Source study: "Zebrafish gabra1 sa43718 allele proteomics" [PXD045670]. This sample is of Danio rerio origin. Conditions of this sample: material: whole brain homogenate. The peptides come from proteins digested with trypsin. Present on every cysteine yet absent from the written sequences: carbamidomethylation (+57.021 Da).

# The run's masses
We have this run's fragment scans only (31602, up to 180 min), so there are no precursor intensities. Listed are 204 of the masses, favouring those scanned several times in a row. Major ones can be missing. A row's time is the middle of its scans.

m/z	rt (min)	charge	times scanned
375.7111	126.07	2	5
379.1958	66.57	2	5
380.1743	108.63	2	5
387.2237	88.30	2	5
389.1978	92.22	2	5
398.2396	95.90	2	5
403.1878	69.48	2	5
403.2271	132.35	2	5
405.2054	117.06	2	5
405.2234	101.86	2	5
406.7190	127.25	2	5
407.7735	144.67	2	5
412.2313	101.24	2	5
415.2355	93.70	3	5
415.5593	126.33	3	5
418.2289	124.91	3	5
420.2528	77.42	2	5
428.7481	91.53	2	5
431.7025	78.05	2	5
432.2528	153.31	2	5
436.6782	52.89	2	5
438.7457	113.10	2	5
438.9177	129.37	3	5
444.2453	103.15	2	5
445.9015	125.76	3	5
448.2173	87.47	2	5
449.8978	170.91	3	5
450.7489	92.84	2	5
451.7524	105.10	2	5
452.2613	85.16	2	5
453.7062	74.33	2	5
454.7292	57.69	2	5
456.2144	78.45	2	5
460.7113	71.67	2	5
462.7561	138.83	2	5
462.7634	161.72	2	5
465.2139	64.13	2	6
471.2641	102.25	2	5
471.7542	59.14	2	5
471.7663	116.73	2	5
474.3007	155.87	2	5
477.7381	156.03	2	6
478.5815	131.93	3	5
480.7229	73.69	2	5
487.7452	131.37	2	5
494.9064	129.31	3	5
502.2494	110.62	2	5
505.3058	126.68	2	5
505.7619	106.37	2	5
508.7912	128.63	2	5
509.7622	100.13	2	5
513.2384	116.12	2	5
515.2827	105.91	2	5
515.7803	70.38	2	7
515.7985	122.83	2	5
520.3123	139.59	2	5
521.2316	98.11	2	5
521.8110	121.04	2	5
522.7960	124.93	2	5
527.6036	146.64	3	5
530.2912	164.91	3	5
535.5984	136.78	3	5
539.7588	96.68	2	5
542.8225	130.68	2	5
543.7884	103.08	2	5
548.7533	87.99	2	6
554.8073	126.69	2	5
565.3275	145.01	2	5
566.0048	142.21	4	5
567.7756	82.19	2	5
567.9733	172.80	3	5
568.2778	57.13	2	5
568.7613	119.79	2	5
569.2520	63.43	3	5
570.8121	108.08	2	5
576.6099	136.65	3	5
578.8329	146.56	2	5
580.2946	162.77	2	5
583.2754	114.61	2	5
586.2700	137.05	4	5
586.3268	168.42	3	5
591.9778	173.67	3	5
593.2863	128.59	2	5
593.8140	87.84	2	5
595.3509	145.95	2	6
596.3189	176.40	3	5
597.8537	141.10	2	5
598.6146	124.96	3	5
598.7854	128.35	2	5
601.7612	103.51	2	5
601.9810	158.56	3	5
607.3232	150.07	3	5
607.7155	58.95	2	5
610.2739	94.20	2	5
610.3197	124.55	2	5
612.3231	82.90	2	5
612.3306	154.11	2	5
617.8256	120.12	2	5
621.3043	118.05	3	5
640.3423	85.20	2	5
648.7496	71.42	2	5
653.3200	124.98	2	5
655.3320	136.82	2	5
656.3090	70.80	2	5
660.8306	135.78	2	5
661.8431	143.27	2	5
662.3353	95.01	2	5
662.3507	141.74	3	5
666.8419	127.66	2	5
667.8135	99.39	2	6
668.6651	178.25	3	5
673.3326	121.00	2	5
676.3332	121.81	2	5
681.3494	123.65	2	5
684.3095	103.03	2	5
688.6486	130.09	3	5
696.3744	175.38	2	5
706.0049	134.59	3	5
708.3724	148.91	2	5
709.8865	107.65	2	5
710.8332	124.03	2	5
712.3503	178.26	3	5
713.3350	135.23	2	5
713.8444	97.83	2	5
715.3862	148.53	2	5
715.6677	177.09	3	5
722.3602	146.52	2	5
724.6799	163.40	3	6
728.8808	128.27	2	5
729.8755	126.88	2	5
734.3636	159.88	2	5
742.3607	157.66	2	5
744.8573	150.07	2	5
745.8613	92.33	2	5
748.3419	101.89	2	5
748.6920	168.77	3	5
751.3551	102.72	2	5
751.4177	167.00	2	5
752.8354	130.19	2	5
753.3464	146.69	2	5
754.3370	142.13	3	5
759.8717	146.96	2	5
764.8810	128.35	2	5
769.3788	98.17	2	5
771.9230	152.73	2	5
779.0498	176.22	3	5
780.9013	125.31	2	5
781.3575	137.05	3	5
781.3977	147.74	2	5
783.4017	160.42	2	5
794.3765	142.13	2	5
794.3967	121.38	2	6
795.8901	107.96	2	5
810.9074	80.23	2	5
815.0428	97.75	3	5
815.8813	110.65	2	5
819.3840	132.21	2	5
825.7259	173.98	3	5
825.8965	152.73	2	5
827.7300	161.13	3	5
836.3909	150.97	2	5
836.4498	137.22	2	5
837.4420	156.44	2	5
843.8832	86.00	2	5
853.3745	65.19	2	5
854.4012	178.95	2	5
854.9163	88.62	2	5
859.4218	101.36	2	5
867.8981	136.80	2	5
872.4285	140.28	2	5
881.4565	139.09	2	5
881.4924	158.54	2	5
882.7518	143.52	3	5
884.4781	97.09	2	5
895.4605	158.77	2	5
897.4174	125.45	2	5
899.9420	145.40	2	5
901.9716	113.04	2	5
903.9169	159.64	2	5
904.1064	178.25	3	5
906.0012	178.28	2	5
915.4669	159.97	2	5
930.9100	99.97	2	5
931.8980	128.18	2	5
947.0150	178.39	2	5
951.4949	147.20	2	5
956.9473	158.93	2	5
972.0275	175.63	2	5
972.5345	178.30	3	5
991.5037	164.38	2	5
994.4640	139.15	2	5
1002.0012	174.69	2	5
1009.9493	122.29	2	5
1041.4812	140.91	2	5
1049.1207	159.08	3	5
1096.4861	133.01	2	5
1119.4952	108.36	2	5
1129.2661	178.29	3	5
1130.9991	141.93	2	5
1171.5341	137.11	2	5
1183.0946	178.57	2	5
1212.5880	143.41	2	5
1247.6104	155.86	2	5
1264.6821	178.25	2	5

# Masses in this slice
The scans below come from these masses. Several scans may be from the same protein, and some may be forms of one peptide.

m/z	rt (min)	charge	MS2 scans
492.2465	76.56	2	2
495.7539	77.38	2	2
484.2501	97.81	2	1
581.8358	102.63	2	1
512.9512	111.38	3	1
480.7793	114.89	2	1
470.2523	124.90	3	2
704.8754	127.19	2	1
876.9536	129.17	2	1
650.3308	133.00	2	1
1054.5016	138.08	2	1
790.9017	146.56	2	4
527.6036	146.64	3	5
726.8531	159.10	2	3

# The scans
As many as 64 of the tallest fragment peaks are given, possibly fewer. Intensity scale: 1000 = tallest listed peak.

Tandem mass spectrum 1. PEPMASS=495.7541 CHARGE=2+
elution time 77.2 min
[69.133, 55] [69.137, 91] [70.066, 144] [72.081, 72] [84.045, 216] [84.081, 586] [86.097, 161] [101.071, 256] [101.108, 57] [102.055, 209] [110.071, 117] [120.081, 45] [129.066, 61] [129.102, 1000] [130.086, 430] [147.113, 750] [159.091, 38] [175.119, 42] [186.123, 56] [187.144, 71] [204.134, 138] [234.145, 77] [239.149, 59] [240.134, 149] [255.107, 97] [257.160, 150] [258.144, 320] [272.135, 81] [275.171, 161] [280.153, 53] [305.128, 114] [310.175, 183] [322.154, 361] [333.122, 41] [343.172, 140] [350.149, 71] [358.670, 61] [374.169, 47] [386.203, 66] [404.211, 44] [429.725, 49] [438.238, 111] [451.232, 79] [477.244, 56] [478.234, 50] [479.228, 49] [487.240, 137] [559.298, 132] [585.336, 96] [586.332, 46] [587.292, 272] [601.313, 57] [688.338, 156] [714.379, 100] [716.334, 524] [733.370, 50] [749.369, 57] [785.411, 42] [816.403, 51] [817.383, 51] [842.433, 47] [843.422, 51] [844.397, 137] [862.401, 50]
Peak labels: y1 147.11, y2 275.17, y3 404.21, y7 2+ 438.24, b2 272.14, b3 343.17, b5 587.29, b6 716.33, b6 2+ 358.67, b7 844.40, y1-H2O 129.10, y1-NH3 130.09, y2-H2O 257.16, y2-NH3 258.14, y3-H2O 386.20, y7-NH3 2+ 429.73, b2-NH3 255.11, a5 559.30, a6 688.34, a7 816.40, precursor-NH3 2+ 487.24, internal PFE 374.17, imm(P) 70.07, imm(E-H2O) 84.05, imm(K-NH3) 84.08, imm(Q) 101.07, imm(K) 101.11, imm(E) 102.06, imm(F) 120.08
Best candidate: DRAPFEQK
Match probability: 99%
Protein: High mobility group protein B2 (hmgb2b, Q66IB6)
Probable co-eluting peptide: TIRVDEAGK, charge 2, m/z 494.77; its peaks: y2 204.13, b5 585.34, b6 714.38, b7 785.41, b8 842.43

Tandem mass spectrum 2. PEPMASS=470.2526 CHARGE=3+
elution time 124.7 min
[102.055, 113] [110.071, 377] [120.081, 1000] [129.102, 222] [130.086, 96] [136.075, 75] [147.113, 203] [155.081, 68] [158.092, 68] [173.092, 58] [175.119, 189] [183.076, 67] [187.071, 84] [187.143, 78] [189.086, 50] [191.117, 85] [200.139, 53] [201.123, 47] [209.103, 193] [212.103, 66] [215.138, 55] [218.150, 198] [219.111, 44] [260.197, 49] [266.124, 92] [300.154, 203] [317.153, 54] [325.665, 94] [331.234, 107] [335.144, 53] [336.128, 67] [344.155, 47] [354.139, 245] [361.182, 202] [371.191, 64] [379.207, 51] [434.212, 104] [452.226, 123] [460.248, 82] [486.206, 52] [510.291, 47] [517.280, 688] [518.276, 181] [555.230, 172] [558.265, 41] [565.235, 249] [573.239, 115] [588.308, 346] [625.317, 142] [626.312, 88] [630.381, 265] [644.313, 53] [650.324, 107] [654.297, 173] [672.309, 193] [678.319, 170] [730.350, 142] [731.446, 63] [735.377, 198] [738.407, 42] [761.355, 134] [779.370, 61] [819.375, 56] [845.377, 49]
Peak labels: y1 147.11, y2 218.15, y3 331.23, y6 630.38, b3 354.14, b5 565.24, b6 678.32, b7 779.37, y1-H2O 129.10, y1-NH3 130.09, y2-H2O 200.14, y2-NH3 201.12, b3-H2O 336.13, b7-H2O 761.36, a2 189.09, a6 650.32, internal IGE 300.15, internal GEIA 371.19, imm(E) 102.06, imm(H) 110.07
Best candidate: SEHPNLTIGEIAK
Match probability: 99%
Protein: High mobility group protein B2 (hmgb2b, Q66IB6)
Probable co-eluting peptide: HAGSVIEAGDVDPDSFHK, charge 4, m/z 470.98; its peaks: b2 209.10, b3 266.12, b5 452.23, y6 730.35, y7 845.38

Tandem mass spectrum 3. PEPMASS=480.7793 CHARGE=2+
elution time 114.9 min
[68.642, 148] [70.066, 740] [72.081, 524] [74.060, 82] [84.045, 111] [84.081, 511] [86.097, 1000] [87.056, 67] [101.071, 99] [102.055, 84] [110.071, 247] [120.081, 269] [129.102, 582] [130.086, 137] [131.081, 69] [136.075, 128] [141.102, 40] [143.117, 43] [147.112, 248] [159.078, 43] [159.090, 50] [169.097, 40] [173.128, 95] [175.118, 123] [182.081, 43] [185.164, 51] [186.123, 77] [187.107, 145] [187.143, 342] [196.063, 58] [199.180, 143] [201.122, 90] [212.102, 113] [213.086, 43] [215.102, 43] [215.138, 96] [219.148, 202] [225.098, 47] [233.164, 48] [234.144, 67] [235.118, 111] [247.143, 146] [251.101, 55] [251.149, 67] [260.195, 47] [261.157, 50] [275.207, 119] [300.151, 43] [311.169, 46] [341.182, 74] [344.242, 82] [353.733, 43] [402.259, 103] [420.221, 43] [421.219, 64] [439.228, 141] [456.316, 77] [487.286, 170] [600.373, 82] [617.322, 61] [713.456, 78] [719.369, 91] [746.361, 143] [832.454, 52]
Peak labels: y1 147.11, y2 234.14, y3 420.22, y6 719.37, y7 832.45, y1-H2O 129.10, y1-NH3 130.09, imm(E-H2O) 84.05, imm(K-NH3) 84.08, imm(L/I) 86.10, imm(E) 102.06, imm(W) 159.09
Best candidate: KLGELWSK
Match probability: 99%
Protein: High mobility group protein B2 (hmgb2b, Q66IB6)

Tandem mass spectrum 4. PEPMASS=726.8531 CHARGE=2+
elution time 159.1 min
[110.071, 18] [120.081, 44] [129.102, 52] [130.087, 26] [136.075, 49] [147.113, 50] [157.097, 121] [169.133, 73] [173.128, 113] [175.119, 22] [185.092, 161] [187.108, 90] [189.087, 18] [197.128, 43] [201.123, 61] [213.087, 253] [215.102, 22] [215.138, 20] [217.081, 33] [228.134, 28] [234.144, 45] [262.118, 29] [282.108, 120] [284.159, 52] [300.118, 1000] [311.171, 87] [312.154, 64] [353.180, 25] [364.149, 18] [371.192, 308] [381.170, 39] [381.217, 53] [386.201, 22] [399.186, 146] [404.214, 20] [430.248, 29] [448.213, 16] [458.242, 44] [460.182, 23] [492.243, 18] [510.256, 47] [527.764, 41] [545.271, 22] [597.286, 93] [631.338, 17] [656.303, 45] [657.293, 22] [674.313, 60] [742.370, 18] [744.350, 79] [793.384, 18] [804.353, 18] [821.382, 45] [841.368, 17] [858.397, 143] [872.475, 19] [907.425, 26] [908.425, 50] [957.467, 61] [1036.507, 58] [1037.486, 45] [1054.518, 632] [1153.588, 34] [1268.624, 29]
Peak labels: y1 147.11, y2 234.14, y4 510.26, y5 597.29, y6 744.35, y7 858.40, y8 957.47, y9 1054.52, y9 2+ 527.76, y10 1153.59, y11 1268.62, b2 185.09, b3 300.12, b4 399.19, y1-H2O 129.10, y1-NH3 130.09, y4-H2O 492.24, y7-NH3 841.37, y9-H2O 1036.51, y9-NH3 1037.49, b3-H2O 282.11, a2 157.10, a4 371.19, internal VP-CO 169.13, internal DV-CO 187.11, internal SE-CO 189.09, internal VP 197.13, internal PD 213.09, internal DV 215.10, internal SE 217.08, internal NF 262.12, internal PVN 311.17, internal PDV 312.15, internal FSE 364.15, internal PVNF 458.24, internal PVNFS 545.27, internal PVNFSE 674.31, imm(F) 120.08
Best candidate: SPDVPVNFSEFSK
Match probability: 99%
Protein: High mobility group protein B2 (hmgb2b, Q66IB6)

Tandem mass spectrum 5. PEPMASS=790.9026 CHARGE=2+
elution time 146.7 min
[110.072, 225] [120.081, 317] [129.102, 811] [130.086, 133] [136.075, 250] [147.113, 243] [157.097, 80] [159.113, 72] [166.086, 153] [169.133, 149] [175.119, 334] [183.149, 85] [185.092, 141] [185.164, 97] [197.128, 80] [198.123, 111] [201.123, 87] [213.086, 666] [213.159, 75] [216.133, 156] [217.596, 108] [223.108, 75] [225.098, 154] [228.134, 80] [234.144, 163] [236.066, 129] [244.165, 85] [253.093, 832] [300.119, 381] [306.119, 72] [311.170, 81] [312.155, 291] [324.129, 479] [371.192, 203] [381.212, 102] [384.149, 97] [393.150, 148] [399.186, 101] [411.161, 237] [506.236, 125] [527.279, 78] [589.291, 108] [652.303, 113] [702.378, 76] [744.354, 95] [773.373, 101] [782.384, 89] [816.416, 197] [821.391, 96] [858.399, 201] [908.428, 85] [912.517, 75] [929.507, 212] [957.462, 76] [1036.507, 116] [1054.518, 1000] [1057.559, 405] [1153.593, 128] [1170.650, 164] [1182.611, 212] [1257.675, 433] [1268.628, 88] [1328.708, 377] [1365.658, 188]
Relative to scan 4, this peptide measures about 128.10 Da heavier. Recurring here: that scan's y1, y2, y6, y7, y8, y9, y10 and y11. Shifted by that mass: scan 4's b4 to 527.28 (b5 here).
Peak labels: y1 147.11, y2 234.14, y3 381.21, y6 744.35, y7 858.40, y8 957.46, y9 1054.52, y10 1153.59, y11 1268.63, y12 1365.66, b2 216.13, b5 527.28, y1-H2O 129.10, y1-NH3 130.09, y9-H2O 1036.51, b2-H2O 198.12, precursor-NH3 2+ 782.38, internal SPD 300.12, internal PVN 311.17, internal PDV 312.16, internal SPDV 399.19, imm(F) 120.08
Best candidate: KSPDVPVNFSEFSK
Match probability: 99%
Protein: High mobility group protein B2 (hmgb2b, Q66IB6)
Probable co-eluting peptide: DHASIQINIAEVDR, charge 2, m/z 790.91; its peaks: y1 175.12, b2 253.09, b3 324.13, b4 411.16, y5 589.29, b6 652.30, y6 702.38, y7 816.42, y8 929.51, y9 1057.56, y10 1170.65, y11 1257.68, y12 1328.71

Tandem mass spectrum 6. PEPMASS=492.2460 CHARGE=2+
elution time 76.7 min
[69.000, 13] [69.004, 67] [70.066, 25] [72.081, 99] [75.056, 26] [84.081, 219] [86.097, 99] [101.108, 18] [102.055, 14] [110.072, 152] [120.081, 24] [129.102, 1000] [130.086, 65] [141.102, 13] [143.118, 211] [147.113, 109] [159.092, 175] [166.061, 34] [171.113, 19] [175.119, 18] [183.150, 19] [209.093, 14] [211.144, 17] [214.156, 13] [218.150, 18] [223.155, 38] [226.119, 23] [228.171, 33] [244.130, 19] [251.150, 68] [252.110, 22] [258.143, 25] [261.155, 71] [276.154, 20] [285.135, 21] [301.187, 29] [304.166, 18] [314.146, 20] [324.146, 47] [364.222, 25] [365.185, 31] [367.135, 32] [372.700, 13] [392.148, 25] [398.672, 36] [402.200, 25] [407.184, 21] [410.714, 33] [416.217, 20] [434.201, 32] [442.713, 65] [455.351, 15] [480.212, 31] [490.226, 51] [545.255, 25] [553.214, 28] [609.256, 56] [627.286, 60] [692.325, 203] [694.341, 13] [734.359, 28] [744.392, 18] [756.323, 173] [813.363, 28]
Peak labels: y1 147.11, y2 218.15, y3 365.19, y4 480.21, y5 609.26, y6 756.32, y7 2+ 442.71, b2 228.17, y1-H2O 129.10, y1-NH3 130.09, y3-CH4SO 301.19, y4-CH4SO 416.22, y5-CH4SO 545.26, y6-CH4SO 692.33, y7-CH4SO 2+ 410.71, y7-NH3 2+ 434.20, b2-NH3 211.14, b4-NH3 2+ 244.13, imm(V) 72.08, imm(K-NH3) 84.08, imm(K) 101.11, imm(E) 102.06, imm(F) 120.08
Best candidate: VKFEDM[Oxidation]AK
Match probability: 99%
Protein: High mobility group protein B2 (hmgb2b, Q66IB6)

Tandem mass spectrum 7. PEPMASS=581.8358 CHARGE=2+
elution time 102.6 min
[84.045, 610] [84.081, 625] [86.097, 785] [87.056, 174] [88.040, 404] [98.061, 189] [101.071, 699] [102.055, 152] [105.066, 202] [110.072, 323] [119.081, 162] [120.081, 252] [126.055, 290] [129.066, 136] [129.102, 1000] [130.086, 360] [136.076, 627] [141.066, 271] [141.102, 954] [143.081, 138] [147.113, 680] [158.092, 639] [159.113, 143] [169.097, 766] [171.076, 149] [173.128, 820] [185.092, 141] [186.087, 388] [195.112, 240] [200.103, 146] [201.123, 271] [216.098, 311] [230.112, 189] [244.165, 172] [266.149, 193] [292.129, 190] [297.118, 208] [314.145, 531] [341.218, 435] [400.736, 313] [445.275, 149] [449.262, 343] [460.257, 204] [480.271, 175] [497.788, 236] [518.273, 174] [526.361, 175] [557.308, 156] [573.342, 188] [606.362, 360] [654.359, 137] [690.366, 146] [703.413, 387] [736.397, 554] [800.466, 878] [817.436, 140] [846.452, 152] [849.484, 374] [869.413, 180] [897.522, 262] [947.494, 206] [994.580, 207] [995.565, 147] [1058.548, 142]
Peak labels: y1 147.11, y2 244.17, y3 341.22, y6 606.36, y7 703.41, y8 800.47, y8 2+ 400.74, y9 897.52, y9 2+ 449.26, y10 994.58, y10 2+ 497.79, b2 169.10, b3 266.15, b5 460.26, b6 557.31, b7 654.36, y1-H2O 129.10, y1-NH3 130.09, a2 141.10, imm(K-NH3) 84.08
Best candidate: APPPPPPPAPPK
Match probability: 99%
Protein: Breast carcinoma-amplified sequence 1 isoform X8 (sb:cb604, A0A8M6Z4F5)
Probable co-eluting peptide: NAQLYQQAVK, charge 2, m/z 581.81; its peaks: b2 186.09, b3 314.15, y4 445.28, y6 736.40, y7 849.48

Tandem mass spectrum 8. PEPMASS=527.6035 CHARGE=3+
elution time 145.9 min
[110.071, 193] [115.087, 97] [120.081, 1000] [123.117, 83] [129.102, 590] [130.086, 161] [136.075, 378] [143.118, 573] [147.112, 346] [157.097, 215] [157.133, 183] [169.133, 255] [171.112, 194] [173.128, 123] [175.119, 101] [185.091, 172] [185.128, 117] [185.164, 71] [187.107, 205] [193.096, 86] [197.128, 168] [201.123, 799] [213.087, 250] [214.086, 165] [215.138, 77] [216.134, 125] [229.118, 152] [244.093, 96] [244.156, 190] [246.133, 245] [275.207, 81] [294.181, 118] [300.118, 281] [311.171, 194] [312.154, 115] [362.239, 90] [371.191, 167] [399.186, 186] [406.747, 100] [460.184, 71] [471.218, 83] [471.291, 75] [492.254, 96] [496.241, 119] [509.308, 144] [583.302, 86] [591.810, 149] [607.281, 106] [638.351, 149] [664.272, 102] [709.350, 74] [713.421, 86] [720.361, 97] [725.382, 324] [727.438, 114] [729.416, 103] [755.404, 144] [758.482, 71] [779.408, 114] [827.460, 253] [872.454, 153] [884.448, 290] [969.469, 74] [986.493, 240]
Compared with scan 4, the neutral mass is about 128.10 Da heavier. Recurring here: that scan's b2, b3, b4 and y1. Moved by the same mass: that scan's y2 to 362.24 (y3 here), y4 to 638.35 (y5 here), y5 to 725.38 (y6 here), y6 to 872.45 (y7 here), y7 to 986.49 (y8 here).
Peak labels: y1 147.11, y2 275.21, y3 362.24, y4 509.31, y5 638.35, y6 725.38, y7 872.45, y8 986.49, y10 2+ 591.81, b2 185.09, b3 300.12, b4 399.19, b5 496.24, b7 709.35, y1-H2O 129.10, y1-NH3 130.09, y8-NH3 969.47, y10-NH3 2+ 583.30, a2 157.10, a4 371.19, internal PVN 311.17, internal PDV 312.15, imm(F) 120.08
Best candidate: SPDVPVNFSEFSKK
Match probability: 99%
Protein: High mobility group protein B2 (hmgb2b, Q66IB6)

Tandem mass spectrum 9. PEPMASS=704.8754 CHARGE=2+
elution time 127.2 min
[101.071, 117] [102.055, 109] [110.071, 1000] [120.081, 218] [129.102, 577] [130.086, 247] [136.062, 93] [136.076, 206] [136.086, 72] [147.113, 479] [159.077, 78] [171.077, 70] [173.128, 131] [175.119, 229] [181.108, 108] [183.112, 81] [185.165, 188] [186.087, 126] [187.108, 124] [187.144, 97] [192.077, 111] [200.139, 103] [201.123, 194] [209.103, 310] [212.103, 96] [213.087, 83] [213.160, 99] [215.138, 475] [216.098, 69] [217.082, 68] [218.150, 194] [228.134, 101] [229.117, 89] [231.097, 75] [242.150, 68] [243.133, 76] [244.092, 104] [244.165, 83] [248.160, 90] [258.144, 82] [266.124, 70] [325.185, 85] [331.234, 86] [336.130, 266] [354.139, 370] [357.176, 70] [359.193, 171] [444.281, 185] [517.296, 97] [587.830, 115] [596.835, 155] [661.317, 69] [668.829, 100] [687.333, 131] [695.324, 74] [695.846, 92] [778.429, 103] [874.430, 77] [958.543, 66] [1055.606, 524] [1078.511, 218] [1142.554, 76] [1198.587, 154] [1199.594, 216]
The same neutral mass as scan 2, in a different charge state, but 2 min later. Shared peaks include that scan's b3, y1, y2 and y3.
Peak labels: y1 147.11, y2 218.15, y3 331.23, y5 517.30, y9 958.54, y10 1055.61, y11 2+ 596.84, b2 217.08, b3 354.14, b10 1078.51, y1-H2O 129.10, y1-NH3 130.09, y2-H2O 200.14, y2-NH3 201.12, y11-H2O 2+ 587.83, b3-H2O 336.13, b8-H2O 874.43, internal PNL 325.19, imm(E) 102.06, imm(H) 110.07
Best candidate: SEHPNLTIGEIAK
Match probability: 99%
Protein: High mobility group protein B2 (hmgb2b, Q66IB6)

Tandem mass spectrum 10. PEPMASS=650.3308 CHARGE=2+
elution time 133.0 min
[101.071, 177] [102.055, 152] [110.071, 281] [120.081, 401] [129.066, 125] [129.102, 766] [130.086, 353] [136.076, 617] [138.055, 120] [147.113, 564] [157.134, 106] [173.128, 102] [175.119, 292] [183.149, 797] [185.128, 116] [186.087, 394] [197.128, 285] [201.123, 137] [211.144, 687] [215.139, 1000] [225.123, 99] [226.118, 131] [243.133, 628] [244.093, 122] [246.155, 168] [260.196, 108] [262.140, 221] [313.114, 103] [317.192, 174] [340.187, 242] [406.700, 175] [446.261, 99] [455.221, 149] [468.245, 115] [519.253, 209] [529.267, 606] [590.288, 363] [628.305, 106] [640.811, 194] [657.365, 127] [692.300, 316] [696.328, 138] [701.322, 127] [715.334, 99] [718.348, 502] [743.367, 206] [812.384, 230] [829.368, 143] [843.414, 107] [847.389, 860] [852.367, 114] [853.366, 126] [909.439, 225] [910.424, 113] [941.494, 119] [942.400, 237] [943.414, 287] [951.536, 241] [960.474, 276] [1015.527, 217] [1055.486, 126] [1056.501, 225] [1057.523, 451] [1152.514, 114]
Peak labels: y1 175.12, y2 246.16, y3 317.19, y5 519.25, y6 590.29, y7 718.35, y8 847.39, y9 960.47, y10 1057.52, y10 2+ 529.27, b2 243.13, b3 340.19, y7-NH3 701.32, b2-H2O 225.12, a1 102.06, a2 215.14, internal PLEQ 468.25, imm(Q) 101.07
Best candidate: ELPLEQASDAAR
Match probability: 99%
Protein: Synaptogyrin (syngr3b, A7E288)

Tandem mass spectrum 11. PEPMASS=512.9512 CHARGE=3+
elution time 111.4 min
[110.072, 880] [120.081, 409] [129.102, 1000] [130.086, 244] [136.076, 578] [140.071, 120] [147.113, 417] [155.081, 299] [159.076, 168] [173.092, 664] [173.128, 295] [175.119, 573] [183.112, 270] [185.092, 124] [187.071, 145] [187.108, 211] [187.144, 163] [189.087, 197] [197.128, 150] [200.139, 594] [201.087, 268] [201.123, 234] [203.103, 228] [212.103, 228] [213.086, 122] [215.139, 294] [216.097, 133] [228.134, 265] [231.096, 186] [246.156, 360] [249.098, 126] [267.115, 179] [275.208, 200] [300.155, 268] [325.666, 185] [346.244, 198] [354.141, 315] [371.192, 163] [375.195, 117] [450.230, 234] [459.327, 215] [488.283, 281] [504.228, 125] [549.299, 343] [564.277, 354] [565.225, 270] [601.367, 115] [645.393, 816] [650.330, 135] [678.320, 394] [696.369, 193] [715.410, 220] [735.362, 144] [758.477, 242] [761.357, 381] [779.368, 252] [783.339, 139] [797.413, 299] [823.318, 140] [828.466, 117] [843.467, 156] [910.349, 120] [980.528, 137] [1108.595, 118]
Relative to scan 9, the neutral mass is about 128.10 Da heavier. Shared peaks include that scan's b3 and y1. Shifted by that mass: that scan's y2 to 346.24 (y3 here), y3 to 459.33 (y4 here), y5 to 645.39 (y6 here).
Peak labels: y1 147.11, y2 275.21, y3 346.24, y4 459.33, y6 645.39, y7 758.48, b3 354.14, b6 678.32, b7 779.37, y1-H2O 129.10, y1-NH3 130.09, b7-H2O 761.36, a2 189.09, internal IGE 300.16, internal GEIA 371.19, imm(H) 110.07
Best candidate: SEHPNLTIGEIAKK
Match probability: 99%
Protein: High mobility group protein B2 (hmgb2b, Q66IB6)
Probable co-eluting peptide: AETEEQHIQHQNILEAR, charge 4, m/z 512.26; its peaks: y1 175.12, b2 201.09, y2 246.16, y4 488.28, y5 601.37, y6 715.41, y7 843.47, y8 980.53

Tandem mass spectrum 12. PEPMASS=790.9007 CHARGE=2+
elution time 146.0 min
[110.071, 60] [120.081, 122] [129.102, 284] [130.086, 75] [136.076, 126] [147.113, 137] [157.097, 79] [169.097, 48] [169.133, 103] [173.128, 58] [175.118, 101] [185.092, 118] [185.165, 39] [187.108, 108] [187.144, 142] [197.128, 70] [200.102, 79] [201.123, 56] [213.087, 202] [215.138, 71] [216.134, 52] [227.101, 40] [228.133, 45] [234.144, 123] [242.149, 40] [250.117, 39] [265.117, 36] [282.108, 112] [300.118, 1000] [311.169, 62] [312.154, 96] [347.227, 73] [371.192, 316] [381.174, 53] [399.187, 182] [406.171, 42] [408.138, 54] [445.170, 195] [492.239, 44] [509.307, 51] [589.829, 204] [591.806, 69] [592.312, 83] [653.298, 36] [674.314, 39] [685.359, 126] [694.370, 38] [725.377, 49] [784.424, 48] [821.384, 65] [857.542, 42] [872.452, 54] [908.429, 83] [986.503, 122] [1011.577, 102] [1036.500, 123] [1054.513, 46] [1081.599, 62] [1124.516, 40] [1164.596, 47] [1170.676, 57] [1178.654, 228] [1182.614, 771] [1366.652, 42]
The same neutral mass as scan 8, at another charge and at about the same time. Recurring here: that scan's b2, b3, b4, y1, y4, y6, y7 and y10 2+.
Peak labels: y1 147.11, y4 509.31, y6 725.38, y7 872.45, y10 1182.61, y10 2+ 591.81, b2 185.09, b3 300.12, b4 399.19, y1-H2O 129.10, y1-NH3 130.09, y10-H2O 1164.60, b3-H2O 282.11, b4-H2O 381.17, a2 157.10, a4 371.19, internal VP-CO 169.13, internal VP 197.13, internal PD 213.09, internal SK 216.13, internal PVN 311.17, internal PDV 312.15, internal PVNFSE 674.31, imm(F) 120.08, y10 2+ isotope 592.31
Best candidate: SPDVPVNFSEFSKK
Match probability: 95%
Protein: High mobility group protein B2 (hmgb2b, Q66IB6)

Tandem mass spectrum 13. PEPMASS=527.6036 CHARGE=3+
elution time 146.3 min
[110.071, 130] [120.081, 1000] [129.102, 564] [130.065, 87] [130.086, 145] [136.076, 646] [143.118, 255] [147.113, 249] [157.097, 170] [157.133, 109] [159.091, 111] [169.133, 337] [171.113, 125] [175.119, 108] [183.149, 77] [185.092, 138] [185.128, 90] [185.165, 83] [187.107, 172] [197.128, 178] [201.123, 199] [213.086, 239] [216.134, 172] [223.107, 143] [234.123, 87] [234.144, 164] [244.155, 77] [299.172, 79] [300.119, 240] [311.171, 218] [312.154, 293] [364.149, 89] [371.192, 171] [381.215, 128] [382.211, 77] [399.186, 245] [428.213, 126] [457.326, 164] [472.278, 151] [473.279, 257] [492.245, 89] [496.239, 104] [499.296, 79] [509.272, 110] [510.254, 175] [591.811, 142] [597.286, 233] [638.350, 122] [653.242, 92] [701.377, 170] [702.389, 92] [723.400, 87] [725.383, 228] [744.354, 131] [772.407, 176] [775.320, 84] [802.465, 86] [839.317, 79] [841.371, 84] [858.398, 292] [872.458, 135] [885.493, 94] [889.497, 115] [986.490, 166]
Same neutral mass as scan 5, in a different charge state and at about the same time. The peaks in common include scan 5's b2, y1, y2, y3, y6 and y7.
Peak labels: y1 147.11, y2 234.14, y3 381.22, y4 510.25, y5 597.29, y6 744.35, y7 858.40, b2 216.13, b3 2+ 157.10, b4 428.21, b7 723.40, y1-H2O 129.10, y1-NH3 130.09, y4-H2O 492.25, y7-NH3 841.37, b5-H2O 509.27, internal SPD 300.12, internal PVN 311.17, internal PDV 312.15, internal FSE 364.15, internal SPDV 399.19, imm(F) 120.08
Best candidate: KSPDVPVNFSEFSK
Match probability: 90%
Protein: High mobility group protein B2 (hmgb2b, Q66IB6)

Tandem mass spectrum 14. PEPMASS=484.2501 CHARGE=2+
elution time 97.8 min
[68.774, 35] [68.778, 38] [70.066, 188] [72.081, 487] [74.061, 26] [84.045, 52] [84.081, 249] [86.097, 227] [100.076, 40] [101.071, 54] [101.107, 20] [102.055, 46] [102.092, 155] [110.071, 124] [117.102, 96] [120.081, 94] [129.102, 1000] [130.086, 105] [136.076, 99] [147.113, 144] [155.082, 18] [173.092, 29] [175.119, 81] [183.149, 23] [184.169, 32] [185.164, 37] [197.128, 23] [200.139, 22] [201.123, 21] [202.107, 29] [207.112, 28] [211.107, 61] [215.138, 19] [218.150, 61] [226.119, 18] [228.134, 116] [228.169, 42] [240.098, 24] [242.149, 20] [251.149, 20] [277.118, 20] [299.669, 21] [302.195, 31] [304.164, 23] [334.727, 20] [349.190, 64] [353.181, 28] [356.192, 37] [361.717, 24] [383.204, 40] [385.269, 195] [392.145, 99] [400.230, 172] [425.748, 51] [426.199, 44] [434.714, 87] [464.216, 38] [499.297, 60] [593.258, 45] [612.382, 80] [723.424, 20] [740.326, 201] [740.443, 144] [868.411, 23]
Against scan 6, the neutral mass is about 15.99 Da lighter. Recurring here: scan 6's b2, y1 and y2. Shifted by that mass, divided by the ion's charge: that scan's y3 to 349.19, y4 to 464.22, y5 to 593.26, y6 to 740.33, y7 2+ to 434.71.
Peak labels: y1 147.11, y2 218.15, y3 349.19, y4 464.22, y5 593.26, y6 740.33, y7 868.41, y7 2+ 434.71, b2 228.17, y1-H2O 129.10, y1-NH3 130.09, y2-H2O 200.14, y2-NH3 201.12, y7-NH3 2+ 426.20, internal FED 392.15, imm(V) 72.08, imm(E-H2O) 84.05, imm(K-NH3) 84.08, imm(K) 101.11, imm(E) 102.06, imm(F) 120.08
Best candidate: VKFEDMAK
Match probability: 99%
Protein: High mobility group protein B2 (hmgb2b, Q66IB6)
Probable co-eluting peptide: VQQLVPQR, charge 2, m/z 484.29; its peaks: y1 175.12, b2 228.13, b3 356.19, y3 400.23, y4 499.30, y5 612.38, y6 740.44

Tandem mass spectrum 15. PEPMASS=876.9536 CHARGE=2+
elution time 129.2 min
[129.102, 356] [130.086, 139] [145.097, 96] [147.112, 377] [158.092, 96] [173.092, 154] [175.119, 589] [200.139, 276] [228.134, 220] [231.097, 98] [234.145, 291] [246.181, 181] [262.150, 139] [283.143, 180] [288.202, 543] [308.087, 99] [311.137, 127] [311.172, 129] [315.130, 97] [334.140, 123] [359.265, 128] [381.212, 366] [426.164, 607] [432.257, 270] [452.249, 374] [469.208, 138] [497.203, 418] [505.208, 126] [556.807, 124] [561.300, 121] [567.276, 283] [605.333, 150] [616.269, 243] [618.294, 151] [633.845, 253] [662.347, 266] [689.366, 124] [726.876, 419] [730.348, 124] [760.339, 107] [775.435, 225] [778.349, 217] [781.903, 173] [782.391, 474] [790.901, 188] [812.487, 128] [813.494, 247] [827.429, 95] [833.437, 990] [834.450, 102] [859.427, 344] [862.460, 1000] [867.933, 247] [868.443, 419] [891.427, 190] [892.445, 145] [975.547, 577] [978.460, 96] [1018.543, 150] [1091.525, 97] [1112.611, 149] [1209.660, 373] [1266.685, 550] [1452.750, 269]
Peak labels: y1 175.12, y2 262.15, y4 432.26, y5 561.30, y6 662.35, y7 775.44, y8 862.46, y9 975.55, y10 1112.61, y10 2+ 556.81, y11 1209.66, y11 2+ 605.33, y12 1266.69, y12 2+ 633.85, y14 1452.75, y14 2+ 726.88, y15 2+ 790.90, b2 173.09, b8 778.35, b9 891.43, b10 978.46, y1-NH3 158.09, y13-H2O 2+ 689.37, y15-H2O 2+ 781.90, y15-NH3 2+ 782.39, b3-H2O 283.14, b5-H2O 469.21, b8-H2O 760.34, a2 145.10, precursor-H2O 2+ 867.93, precursor-NH3 2+ 868.44, internal TE 231.10, internal QGE 315.13
Best candidate: TAQGEGPHLSLTEAVSR
Match probability: 90%
Protein: Large proline-rich protein BAG6 (Bag6, A3KPW9)

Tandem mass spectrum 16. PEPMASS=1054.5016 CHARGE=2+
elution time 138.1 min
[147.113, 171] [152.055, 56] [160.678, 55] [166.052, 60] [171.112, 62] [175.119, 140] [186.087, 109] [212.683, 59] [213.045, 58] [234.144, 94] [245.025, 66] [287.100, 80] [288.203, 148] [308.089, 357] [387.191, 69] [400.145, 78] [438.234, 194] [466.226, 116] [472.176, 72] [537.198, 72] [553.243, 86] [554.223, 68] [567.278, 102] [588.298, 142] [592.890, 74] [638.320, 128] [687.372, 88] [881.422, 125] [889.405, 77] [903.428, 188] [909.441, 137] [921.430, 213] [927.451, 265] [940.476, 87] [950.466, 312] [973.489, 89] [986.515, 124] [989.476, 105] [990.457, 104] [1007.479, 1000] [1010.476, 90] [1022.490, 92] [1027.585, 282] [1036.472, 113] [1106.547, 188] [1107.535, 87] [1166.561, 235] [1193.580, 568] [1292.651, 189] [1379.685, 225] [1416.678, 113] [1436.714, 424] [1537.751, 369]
Peak labels: y1 147.11, y2 234.14, y4 438.23, y5 567.28, y6 638.32, y9 950.47, y10 1007.48, y11 1106.55, y12 1193.58, y13 1292.65, y14 1379.69, y15 1436.71, y16 1537.75, b2 186.09, b5 472.18, y10-H2O 989.48, y10-NH3 990.46, b6-H2O 553.24, b6-NH3 554.22, internal NGD 287.10
Best candidate: NANGDVTGSVSVGPSQAEGFSK
Match probability: 99%
Protein: Gamma-sarcoglycan (sgcg, F1Q504)

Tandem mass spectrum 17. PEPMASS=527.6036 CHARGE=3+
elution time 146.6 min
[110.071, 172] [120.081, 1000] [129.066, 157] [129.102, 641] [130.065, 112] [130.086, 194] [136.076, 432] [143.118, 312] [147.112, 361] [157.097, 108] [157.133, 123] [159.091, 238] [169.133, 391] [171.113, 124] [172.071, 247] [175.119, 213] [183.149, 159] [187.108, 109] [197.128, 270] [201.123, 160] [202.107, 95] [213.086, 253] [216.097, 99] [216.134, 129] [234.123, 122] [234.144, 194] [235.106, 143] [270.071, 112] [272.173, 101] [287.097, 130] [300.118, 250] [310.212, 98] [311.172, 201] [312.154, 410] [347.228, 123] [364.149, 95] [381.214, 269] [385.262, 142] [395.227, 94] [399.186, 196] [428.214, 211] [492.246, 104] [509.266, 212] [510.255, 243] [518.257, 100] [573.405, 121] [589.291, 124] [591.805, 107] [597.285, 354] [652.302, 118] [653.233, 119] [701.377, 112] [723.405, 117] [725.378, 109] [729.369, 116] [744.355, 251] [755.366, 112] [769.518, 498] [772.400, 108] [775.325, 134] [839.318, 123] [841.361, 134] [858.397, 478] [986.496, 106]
The same precursor as scan 13 and at about the same time. The peaks in common include that scan's b7, y1, y2, y3, y4, y5, y6 and y7.
Peak labels: y1 147.11, y2 234.14, y3 381.21, y4 510.26, y5 597.29, y6 744.36, y7 858.40, b2 216.13, b3 2+ 157.10, b4 428.21, b7 723.41, y1-H2O 129.10, y1-NH3 130.09, y4-H2O 492.25, b5-H2O 509.27, internal SPD 300.12, internal PVN 311.17, internal PDV 312.15, internal FSE 364.15, internal SPDV 399.19, imm(F) 120.08
Best candidate: KSPDVPVNFSEFSK
Match probability: 99%
Protein: High mobility group protein B2 (hmgb2b, Q66IB6)

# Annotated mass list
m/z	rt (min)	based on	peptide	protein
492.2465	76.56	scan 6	VKFEDM[Oxidation]AK	hmgb2b
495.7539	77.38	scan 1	DRAPFEQK	hmgb2b
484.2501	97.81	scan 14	VKFEDMAK	hmgb2b
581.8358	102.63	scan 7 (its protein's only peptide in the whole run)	APPPPPPPAPPK	sb:cb604 (rests on one peptide)
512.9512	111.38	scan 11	SEHPNLTIGEIAKK	hmgb2b
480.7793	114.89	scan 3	KLGELWSK	hmgb2b
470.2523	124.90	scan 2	SEHPNLTIGEIAK	hmgb2b
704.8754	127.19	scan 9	SEHPNLTIGEIAK	hmgb2b
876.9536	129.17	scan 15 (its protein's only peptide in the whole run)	TAQGEGPHLSLTEAVSR	Bag6 (rests on one peptide)
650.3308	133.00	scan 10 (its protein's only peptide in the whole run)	ELPLEQASDAAR	syngr3b (rests on one peptide)
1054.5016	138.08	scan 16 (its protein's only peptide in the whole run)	NANGDVTGSVSVGPSQAEGFSK	sgcg (rests on one peptide)
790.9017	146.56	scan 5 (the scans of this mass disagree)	KSPDVPVNFSEFSK	hmgb2b
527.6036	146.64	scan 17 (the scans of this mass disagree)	KSPDVPVNFSEFSK	hmgb2b
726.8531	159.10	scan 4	SPDVPVNFSEFSK	hmgb2b

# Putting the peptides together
- Scans 1, 2, 3, 4, 5, 6, 8, 9, 11, 12, 13, 14 and 17: 8 peptides of High mobility group protein B2 (hmgb2b, Q66IB6). These scans cover residues 30-44, 58-65, 117-137 and 142-149 of its 214 residues.